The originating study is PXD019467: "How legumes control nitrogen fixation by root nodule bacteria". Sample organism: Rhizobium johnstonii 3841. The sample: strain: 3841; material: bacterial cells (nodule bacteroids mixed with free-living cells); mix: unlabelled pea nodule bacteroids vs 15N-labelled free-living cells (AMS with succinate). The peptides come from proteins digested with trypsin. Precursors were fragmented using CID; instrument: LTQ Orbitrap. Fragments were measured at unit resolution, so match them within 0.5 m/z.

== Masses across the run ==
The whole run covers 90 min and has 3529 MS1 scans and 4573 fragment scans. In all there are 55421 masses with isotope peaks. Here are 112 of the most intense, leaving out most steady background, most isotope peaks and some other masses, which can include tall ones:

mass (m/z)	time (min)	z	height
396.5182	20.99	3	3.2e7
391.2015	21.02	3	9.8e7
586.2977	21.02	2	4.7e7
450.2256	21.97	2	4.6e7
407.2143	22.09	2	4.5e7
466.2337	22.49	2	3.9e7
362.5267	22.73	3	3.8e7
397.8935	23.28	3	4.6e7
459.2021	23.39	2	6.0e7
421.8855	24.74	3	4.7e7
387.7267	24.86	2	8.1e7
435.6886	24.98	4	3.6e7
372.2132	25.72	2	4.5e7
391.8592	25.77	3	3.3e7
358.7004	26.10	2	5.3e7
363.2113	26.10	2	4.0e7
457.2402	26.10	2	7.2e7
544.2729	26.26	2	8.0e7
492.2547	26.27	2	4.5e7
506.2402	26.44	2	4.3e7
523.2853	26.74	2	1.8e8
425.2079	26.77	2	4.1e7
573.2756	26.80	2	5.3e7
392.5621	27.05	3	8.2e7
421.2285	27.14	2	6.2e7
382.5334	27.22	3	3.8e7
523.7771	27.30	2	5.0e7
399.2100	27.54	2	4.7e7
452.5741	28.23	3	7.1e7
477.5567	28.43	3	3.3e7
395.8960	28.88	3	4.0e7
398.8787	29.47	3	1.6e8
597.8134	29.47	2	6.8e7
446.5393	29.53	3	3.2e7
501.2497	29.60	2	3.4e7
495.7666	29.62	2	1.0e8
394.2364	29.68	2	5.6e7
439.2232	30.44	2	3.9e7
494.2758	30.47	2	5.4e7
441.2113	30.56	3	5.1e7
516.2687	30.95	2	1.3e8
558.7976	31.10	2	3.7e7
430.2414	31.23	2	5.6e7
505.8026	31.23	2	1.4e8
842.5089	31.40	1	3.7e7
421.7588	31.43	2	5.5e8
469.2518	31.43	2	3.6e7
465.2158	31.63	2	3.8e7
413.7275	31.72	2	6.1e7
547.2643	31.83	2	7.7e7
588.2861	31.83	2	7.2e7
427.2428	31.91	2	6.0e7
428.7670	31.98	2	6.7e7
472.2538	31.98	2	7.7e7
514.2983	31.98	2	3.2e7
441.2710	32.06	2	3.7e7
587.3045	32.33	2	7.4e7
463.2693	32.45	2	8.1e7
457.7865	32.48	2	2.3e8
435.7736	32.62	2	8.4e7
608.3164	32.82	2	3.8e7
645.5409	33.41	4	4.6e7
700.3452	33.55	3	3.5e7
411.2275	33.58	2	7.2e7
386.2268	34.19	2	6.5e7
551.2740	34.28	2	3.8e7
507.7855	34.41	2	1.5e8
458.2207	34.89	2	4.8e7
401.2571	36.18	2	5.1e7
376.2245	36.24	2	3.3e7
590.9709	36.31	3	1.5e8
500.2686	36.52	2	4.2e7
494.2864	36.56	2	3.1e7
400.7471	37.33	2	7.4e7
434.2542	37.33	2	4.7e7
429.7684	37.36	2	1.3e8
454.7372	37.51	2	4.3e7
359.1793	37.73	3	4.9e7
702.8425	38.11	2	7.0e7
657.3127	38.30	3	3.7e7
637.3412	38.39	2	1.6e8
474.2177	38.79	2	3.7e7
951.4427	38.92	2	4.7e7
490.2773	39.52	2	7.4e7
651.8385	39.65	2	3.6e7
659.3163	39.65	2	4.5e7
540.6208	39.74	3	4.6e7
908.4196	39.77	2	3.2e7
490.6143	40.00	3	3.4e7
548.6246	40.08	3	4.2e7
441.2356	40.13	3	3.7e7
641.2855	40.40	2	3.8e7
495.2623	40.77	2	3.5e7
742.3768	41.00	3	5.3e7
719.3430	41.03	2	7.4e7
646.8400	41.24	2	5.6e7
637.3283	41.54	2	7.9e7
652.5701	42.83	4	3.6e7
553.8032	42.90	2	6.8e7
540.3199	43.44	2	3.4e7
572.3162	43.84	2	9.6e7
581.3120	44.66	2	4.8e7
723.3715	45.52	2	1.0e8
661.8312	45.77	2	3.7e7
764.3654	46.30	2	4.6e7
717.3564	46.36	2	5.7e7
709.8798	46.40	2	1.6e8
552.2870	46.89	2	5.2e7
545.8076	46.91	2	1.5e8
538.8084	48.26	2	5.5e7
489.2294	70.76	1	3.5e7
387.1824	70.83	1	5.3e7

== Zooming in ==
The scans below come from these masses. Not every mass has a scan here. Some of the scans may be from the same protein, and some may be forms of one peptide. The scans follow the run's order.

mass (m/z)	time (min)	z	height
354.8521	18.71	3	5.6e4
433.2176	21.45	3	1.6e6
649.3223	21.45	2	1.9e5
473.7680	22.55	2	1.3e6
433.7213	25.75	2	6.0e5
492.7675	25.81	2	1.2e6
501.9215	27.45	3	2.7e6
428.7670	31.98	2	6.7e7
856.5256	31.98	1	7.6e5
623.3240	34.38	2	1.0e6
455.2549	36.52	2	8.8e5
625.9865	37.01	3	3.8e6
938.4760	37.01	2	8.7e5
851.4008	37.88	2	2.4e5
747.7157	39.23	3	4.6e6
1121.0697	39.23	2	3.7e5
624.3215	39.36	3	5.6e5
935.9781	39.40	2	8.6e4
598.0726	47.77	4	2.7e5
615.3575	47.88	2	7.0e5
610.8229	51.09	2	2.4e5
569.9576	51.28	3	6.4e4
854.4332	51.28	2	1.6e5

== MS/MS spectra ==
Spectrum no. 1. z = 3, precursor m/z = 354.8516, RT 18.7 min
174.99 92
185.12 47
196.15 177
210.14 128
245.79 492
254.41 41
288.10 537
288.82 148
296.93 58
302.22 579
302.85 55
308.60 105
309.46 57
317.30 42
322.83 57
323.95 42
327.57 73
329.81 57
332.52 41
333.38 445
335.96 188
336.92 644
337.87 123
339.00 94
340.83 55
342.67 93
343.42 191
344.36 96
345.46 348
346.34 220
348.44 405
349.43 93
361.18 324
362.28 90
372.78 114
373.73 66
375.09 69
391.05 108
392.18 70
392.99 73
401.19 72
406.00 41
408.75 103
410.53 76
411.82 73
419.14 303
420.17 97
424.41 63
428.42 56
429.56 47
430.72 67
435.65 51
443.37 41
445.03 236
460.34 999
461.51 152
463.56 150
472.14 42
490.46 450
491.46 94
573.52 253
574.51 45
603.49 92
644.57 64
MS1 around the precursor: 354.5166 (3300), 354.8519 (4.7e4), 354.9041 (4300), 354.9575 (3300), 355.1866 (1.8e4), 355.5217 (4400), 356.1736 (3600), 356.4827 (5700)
Peak annotations: b4++ = 210.14, b5++ = 245.79, b6++ = 302.22, y6++ = 322.83, y3 = 361.18, y3 isotope = 362.28, b4 = 419.14, b4 isotope = 420.17, b9++ = 445.03, y4 = 460.34, y4 isotope = 461.51, y9++ = 463.56, b5 = 490.46, b5 isotope = 491.46, y5 = 573.52, y5 isotope = 574.51, b6 = 603.49, y6 = 644.57
First choice: HGSHAIVADR - confident

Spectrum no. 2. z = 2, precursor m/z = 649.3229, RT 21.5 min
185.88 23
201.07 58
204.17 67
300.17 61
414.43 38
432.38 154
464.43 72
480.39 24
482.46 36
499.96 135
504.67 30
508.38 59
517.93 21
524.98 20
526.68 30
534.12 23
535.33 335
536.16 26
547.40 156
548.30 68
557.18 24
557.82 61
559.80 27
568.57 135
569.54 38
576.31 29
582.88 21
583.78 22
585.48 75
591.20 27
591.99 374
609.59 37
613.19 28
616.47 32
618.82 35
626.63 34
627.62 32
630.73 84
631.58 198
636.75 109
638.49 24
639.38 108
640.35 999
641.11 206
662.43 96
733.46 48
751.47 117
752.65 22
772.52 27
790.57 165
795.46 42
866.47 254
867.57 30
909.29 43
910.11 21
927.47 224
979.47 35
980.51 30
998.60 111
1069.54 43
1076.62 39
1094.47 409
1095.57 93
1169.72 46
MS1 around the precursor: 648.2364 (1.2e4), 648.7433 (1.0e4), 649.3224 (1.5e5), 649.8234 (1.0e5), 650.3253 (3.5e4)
Peak annotations: y2 = 204.17, b3 = 300.17, y4-H2O = 414.43, y4 = 432.38, y8++ = 464.43, a5 = 480.39, y9++ = 499.96, b5 = 508.38, y10++ = 535.33, y5 = 547.40, y5 isotope = 548.30, y11++ = 591.99, p-H2O++ = 640.35, y6 = 662.43, b7-H2O = 733.46, b7 = 751.47, b7 isotope = 752.65, y7-H2O = 772.52, y7 = 790.57, b8 = 866.47, b8 isotope = 867.57, y8 = 927.47, b9 = 979.47, y9 = 998.60, y10 = 1069.54, b10-H2O = 1076.62, b10 = 1094.47, b10 isotope = 1095.57
First choice: DIAAHKDDLDGK - confident

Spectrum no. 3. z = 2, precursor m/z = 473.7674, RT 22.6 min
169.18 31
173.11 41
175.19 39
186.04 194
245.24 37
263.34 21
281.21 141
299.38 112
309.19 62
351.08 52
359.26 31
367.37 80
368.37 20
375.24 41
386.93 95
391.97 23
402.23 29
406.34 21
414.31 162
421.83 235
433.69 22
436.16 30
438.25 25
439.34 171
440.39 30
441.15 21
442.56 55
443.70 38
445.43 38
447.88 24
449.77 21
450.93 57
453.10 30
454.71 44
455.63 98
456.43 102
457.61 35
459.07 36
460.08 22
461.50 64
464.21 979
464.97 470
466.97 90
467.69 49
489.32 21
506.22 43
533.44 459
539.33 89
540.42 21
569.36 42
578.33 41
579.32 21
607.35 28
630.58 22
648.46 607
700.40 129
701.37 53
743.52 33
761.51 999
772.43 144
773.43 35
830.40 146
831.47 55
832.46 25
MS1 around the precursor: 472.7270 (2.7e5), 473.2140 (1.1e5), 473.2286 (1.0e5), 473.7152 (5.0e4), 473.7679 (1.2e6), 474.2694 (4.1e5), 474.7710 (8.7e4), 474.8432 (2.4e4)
Peak annotations: b2-NH3 = 169.18, y1 = 175.19, b2 = 186.04, b3-H2O = 281.21, b3 = 299.38, y3 = 375.24, b8++ = 386.93, b4 = 414.31, y5 = 533.44, y6 = 648.46, y7-H2O = 743.52, y7 = 761.51, b8 = 772.43, b8 isotope = 773.43
First choice: GKLDGTSIR - confident

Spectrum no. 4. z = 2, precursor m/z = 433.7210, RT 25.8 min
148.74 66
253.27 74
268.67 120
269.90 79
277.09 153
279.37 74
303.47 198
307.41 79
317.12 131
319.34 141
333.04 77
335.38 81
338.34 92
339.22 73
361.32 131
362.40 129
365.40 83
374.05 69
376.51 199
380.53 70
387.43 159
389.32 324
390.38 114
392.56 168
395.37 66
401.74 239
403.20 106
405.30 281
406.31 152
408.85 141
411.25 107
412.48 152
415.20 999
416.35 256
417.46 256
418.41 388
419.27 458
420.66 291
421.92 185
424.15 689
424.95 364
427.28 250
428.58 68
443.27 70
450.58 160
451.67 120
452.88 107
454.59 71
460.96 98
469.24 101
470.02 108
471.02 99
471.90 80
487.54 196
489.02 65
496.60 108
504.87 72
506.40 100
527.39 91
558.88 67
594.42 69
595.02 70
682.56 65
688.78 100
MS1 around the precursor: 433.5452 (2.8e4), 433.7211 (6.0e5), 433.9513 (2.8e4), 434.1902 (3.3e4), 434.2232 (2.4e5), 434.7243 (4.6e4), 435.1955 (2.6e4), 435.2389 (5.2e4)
Peak annotations: -
First choice: not identified

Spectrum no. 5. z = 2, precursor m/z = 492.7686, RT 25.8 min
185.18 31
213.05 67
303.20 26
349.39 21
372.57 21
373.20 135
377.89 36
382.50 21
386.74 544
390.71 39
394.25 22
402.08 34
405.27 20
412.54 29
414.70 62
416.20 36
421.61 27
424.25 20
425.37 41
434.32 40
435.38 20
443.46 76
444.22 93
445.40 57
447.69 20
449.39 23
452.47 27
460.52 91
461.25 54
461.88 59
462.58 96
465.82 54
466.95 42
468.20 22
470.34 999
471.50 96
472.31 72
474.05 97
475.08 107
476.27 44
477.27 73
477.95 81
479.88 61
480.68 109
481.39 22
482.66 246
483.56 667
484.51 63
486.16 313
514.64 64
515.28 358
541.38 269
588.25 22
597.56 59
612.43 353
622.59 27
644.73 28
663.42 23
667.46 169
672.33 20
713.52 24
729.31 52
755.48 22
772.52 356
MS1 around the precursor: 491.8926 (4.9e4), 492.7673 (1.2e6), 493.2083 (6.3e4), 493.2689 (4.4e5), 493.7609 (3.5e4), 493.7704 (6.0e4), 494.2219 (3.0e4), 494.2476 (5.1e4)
Peak annotations: a2 = 185.18, b3 or y3 = 373.20, y7++ = 386.74, b4 = 444.22, y4 = 470.34, y4 isotope = 471.50, p-H2O++ = 483.56, b5 = 515.28, y5 = 541.38, y6 = 612.43, b7 = 713.52, y7 = 772.52
First choice: VLC[Carbamidomethyl]AAPTPR - confident

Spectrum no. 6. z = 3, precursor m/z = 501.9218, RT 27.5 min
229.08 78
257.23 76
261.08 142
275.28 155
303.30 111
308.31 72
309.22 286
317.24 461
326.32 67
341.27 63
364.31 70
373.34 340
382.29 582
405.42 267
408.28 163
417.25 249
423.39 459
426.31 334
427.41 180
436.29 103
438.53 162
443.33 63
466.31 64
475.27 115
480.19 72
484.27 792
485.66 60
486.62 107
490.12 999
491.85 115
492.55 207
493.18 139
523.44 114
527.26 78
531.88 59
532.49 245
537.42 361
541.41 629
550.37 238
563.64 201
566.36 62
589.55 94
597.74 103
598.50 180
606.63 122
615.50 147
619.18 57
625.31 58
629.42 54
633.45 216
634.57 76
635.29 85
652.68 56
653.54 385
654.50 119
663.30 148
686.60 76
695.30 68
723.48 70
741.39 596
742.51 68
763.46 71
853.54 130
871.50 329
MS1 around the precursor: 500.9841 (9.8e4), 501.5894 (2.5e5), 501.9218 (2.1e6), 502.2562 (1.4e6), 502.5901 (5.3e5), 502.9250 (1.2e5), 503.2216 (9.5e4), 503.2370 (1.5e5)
Peak annotations: -
First choice: no peptide assigned

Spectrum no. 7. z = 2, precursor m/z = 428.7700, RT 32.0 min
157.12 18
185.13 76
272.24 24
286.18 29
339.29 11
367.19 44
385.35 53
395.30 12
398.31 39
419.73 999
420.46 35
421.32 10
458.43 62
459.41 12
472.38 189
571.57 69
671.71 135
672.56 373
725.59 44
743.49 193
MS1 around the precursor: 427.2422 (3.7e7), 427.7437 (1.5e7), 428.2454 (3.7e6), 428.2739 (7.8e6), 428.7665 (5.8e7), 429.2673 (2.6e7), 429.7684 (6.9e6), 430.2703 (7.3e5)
Peak annotations: b2 = 185.13, y3 = 385.35, p-H2O++ = 419.73, b5 = 472.38, y6 = 672.56, y7-H2O = 725.59, y7 = 743.49
First choice: LASVTIPR - probable

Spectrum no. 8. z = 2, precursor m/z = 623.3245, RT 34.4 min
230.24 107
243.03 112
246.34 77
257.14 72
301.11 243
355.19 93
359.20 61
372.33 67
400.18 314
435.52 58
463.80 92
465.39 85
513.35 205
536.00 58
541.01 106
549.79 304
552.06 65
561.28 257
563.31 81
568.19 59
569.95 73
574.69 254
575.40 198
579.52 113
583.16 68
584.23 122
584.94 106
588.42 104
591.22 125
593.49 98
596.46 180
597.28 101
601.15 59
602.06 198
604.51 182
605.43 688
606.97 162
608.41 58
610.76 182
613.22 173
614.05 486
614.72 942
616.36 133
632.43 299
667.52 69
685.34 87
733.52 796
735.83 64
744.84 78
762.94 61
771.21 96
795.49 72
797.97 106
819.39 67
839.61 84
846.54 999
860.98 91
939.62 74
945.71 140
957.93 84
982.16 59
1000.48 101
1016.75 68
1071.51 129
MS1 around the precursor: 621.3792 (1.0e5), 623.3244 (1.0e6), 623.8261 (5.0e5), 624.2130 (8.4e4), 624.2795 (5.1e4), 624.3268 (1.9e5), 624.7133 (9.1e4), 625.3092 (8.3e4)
Peak annotations: b2 = 230.24, y2 = 246.34, b3 = 301.11, y3 = 359.20, a4 = 372.33, b4 = 400.18, b5 = 513.35, y5 = 561.28, b6-H2O = 596.46, p-H2O++ = 614.72, y6 = 632.43, b7-H2O = 667.52, b7 = 685.34, y7 = 733.52, y8 = 846.54, y9 = 945.71, b10 = 1000.48, y10 = 1016.75, b11 = 1071.51
First choice: DNAVLTADSIAR - confident

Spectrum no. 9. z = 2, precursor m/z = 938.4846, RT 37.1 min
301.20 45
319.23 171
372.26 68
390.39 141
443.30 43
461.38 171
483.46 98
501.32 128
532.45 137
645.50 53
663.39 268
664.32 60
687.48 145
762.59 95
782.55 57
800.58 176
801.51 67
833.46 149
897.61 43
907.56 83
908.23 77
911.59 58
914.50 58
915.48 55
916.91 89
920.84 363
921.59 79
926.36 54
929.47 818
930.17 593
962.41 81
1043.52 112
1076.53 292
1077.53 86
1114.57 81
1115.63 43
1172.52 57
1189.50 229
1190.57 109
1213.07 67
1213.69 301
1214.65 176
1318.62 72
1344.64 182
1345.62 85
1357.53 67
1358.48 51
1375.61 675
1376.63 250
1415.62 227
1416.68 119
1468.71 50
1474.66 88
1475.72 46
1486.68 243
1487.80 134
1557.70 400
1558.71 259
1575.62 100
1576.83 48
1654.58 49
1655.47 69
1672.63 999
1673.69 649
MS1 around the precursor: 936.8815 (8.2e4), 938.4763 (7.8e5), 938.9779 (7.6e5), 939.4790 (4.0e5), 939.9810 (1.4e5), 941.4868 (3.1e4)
Peak annotations: y3 = 319.23, y4-H2O = 372.26, y4 = 390.39, y5-H2O = 443.30, y5 = 461.38, b5-H2O = 483.46, b5 = 501.32, y6 = 532.45, y7-H2O = 645.50, y7 = 663.39, y7 isotope = 664.32, b7 = 687.48, y8 = 762.59, b8-H2O = 782.55, b8 = 800.58, b8 isotope = 801.51, y9 = 833.46, b9-NH3 = 897.61, b9 = 914.50, p-H2O++ = 929.47, y10 = 962.41, b10 = 1043.52, y11 = 1076.53, y11 isotope = 1077.53, b11 = 1114.57, b11 isotope = 1115.63, y12-NH3 = 1172.52, y12 = 1189.50, y12 isotope = 1190.57, b12 = 1213.69, b12 isotope = 1214.65, y13 = 1318.62, b13 = 1344.64, b13 isotope = 1345.62, y14-H2O = 1357.53, y14-H2O isotope = 1358.48, y14 = 1375.61, y14 isotope = 1376.63, b14 = 1415.62, b14 isotope = 1416.68, b15-H2O = 1468.71, y15 = 1474.66, y15 isotope = 1475.72, b15 = 1486.68, b15 isotope = 1487.80, b16 = 1557.70, b16 isotope = 1558.71, y16 = 1575.62, b17 = 1672.63, b17 isotope = 1673.69
First choice: KATTVGEINEAVMAAAN[Deamidated]GK - confident

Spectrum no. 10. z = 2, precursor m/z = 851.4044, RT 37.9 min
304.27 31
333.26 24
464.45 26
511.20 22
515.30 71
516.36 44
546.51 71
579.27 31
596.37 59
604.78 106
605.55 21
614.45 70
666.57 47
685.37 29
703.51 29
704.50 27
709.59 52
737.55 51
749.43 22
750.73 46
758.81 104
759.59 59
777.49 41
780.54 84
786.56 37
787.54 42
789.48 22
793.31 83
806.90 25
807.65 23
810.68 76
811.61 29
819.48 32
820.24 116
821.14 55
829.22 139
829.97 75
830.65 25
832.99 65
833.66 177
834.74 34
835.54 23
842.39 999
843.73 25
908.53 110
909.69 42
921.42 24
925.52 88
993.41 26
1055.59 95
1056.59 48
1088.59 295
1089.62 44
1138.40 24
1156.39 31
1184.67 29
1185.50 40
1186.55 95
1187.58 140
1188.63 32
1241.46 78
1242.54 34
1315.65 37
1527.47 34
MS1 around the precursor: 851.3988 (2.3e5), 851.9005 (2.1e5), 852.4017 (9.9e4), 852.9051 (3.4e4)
Peak annotations: y2 = 304.27, b5 = 515.30, y4 = 546.51, b6-H2O = 596.37, b6 = 614.45, y5 = 709.59, b7 = 777.49, y6-NH3 = 793.31, y6 = 810.68, y6 isotope = 811.61, p-H2O++ = 842.39, y7-NH3 = 908.53, y7-NH3 isotope = 909.69, y7 = 925.52, b9 = 993.41, y8 = 1088.59, y8 isotope = 1089.62, y9 = 1187.58, y9 isotope = 1188.63, y10 = 1315.65
First choice: GIDTQVYDTYEIER - confident

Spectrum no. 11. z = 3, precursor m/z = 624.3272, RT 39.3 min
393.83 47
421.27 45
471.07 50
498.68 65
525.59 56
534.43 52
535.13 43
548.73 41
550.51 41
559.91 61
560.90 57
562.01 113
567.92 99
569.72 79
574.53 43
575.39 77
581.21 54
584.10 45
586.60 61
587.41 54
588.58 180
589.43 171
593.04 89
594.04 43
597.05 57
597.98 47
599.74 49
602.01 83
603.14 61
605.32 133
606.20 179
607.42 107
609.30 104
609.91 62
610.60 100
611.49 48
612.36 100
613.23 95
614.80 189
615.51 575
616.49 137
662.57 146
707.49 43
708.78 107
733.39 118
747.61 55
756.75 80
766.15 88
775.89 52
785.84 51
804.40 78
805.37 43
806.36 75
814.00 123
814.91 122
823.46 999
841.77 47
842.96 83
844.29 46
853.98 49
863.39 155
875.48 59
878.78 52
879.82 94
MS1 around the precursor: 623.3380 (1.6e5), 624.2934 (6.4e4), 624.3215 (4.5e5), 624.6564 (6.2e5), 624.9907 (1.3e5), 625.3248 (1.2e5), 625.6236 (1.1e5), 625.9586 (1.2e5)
Peak annotations: y4 = 575.39, b12++ = 605.32, y11++ = 615.51, y5 = 662.57, y13++ = 708.78, y6 = 733.39, y14++ = 766.15, y7 = 804.40, y7 isotope = 805.37, b16++ = 863.39, y8 = 875.48, y16++ = 879.82
First choice: ILNDGKEPEAAASEWLK - confident

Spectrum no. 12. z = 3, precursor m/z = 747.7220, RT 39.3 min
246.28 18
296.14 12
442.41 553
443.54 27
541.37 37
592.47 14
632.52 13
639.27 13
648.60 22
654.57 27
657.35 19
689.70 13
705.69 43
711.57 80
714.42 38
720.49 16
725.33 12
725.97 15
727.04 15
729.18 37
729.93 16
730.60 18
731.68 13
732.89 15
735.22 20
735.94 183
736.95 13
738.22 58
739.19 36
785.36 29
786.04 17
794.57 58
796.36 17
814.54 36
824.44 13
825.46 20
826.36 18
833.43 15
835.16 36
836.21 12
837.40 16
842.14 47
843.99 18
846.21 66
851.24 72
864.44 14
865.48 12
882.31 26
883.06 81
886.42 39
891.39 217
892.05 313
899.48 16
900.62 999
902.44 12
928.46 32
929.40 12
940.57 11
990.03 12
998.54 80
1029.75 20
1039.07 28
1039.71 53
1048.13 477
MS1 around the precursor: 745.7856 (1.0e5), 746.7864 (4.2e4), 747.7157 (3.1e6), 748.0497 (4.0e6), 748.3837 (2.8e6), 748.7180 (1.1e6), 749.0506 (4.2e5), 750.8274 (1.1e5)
Peak annotations: y4 = 442.41, y4 isotope = 443.54, y5 = 541.37, y6 = 654.57, b13++ = 714.42, b14-H2O++ = 785.36, b14++ = 794.57, y7 = 814.54, y15++ = 825.46, b15++ = 851.24, y16++ = 882.31, b16-H2O++ = 891.39, b16++ = 900.62, y8 = 928.46, y8 isotope = 929.40, b18++ = 998.54, y9 = 1029.75, b19-H2O++ = 1039.07, b19++ = 1048.13
First choice: EHLVISNASC[Carbamidomethyl]TTNC[Carbamidomethyl]LVPVVK - confident

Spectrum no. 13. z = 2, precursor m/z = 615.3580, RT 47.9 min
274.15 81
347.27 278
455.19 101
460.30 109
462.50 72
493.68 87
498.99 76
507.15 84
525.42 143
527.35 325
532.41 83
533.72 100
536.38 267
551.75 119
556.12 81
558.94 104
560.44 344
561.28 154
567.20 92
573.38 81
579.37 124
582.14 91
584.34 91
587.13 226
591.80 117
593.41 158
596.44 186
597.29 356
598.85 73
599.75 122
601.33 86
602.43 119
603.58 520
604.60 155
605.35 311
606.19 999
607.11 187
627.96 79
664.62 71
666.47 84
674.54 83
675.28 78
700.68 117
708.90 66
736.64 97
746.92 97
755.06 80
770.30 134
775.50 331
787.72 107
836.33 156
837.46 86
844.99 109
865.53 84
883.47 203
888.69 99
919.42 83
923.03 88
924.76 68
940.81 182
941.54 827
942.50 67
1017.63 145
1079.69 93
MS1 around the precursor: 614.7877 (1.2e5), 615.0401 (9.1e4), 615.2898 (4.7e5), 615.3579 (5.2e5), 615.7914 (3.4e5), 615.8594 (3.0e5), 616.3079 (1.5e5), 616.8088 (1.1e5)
Peak annotations: y3 = 347.27, b4 = 455.19, y4 = 460.30, y5 = 573.38, p-H2O++ = 606.19, y6 = 674.54, y7 = 775.50, b8-H2O = 865.53, b8 = 883.47, y8 = 888.69, b9 = 940.81, y9 = 1017.63
First choice: VIEITTLLGDR - confident

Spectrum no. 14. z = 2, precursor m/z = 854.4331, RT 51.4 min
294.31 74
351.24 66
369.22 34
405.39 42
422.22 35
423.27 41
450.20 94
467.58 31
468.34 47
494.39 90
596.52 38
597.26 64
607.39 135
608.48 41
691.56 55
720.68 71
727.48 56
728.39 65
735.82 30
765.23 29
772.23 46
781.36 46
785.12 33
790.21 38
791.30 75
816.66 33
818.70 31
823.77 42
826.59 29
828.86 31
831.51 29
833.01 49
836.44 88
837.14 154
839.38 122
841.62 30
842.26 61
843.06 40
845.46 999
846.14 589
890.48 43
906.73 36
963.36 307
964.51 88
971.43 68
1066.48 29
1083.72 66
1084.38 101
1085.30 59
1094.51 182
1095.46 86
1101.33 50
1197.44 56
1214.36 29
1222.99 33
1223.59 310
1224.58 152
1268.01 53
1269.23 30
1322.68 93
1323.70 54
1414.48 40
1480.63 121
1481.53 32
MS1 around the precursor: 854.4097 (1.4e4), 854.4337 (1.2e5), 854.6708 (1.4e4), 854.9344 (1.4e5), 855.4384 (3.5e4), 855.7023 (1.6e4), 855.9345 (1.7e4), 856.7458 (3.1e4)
Peak annotations: y2 = 294.31, b4-NH3 = 369.22, y3 = 423.27, b5-NH3 = 468.34, y4 = 494.39, b6-NH3 = 597.26, y5 = 607.39, y5 isotope = 608.48, b7-H2O = 727.48, b7-NH3 = 728.39, y7 = 791.30, p-H2O++ = 845.46, y9 = 963.36, y9 isotope = 964.51, b10-NH3 = 971.43, b11-NH3 = 1084.38, b11-NH3 isotope = 1085.30, y10 = 1094.51, y10 isotope = 1095.46, b12-NH3 = 1197.44, y11 = 1223.59, y11 isotope = 1224.58, y12 = 1322.68, y12 isotope = 1323.70, y14 = 1480.63, y14 isotope = 1481.53
First choice: QVGTVEMGDAILAEFK - confident

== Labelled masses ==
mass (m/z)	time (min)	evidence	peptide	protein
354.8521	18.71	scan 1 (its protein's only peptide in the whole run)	HGSHAIVADR	Conserved hypothetical BtpA-family protein (Q1M950) (rests on one peptide)
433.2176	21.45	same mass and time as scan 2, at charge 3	DIAAHKDDLDGK	qatX1
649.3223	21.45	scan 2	DIAAHKDDLDGK	qatX1
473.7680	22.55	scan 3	GKLDGTSIR	gap
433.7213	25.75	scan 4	unassigned	-
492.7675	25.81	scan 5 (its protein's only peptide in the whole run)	VLC[Carbamidomethyl]AAPTPR	Inositol monophosphate family protein (Q1MKV7) (rests on one peptide)
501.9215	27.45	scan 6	unassigned	-
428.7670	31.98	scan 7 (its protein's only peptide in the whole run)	LASVTIPR	Glucosyl transferase (Q1MEC9) (rests on one peptide)
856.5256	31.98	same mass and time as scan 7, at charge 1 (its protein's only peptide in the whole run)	LASVTIPR	Glucosyl transferase (Q1MEC9) (rests on one peptide)
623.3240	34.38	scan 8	DNAVLTADSIAR	kdgD
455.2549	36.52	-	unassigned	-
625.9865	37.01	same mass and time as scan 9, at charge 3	KATTVGEINEAVMAAAN[Deamidated]GK	gap
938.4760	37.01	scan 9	KATTVGEINEAVMAAAN[Deamidated]GK	gap
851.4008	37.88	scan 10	GIDTQVYDTYEIER	leuB
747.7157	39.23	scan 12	EHLVISNASC[Carbamidomethyl]TTNC[Carbamidomethyl]LVPVVK	gap
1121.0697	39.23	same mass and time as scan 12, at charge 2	EHLVISNASC[Carbamidomethyl]TTNC[Carbamidomethyl]LVPVVK	gap
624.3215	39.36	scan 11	ILNDGKEPEAAASEWLK	qatX1
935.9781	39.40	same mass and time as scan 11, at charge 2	ILNDGKEPEAAASEWLK	qatX1
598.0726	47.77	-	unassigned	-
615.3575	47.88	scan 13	VIEITTLLGDR	kdgD
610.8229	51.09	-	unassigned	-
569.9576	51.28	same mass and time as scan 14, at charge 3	QVGTVEMGDAILAEFK	leuB
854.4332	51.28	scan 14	QVGTVEMGDAILAEFK	leuB

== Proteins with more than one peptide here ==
- Scans 2 and 11: 2 peptides of Solute-binding component of ABC transporter (qatX1, Q1MDF6). These scans cover residues 136-147 and 270-286 of its 319 residues.
- Scans 3, 9 and 12: 3 peptides of Glyceraldehyde-3-phosphate dehydrogenase (gap, Q1MC35). These scans cover residues 145-164, 227-235 and 252-270 of its 336 residues.
- Scans 8 and 13: 2 peptides of Probable 5-dehydro-4-deoxyglucarate dehydratase (kdgD, Q1MGU3). These scans cover residues 144-155 and 176-186 of its 308 residues.
- Scans 10 and 14: 2 peptides of 3-isopropylmalate dehydrogenase (leuB, Q1MA50). These scans cover residues 159-172 and 351-366 of its 370 residues.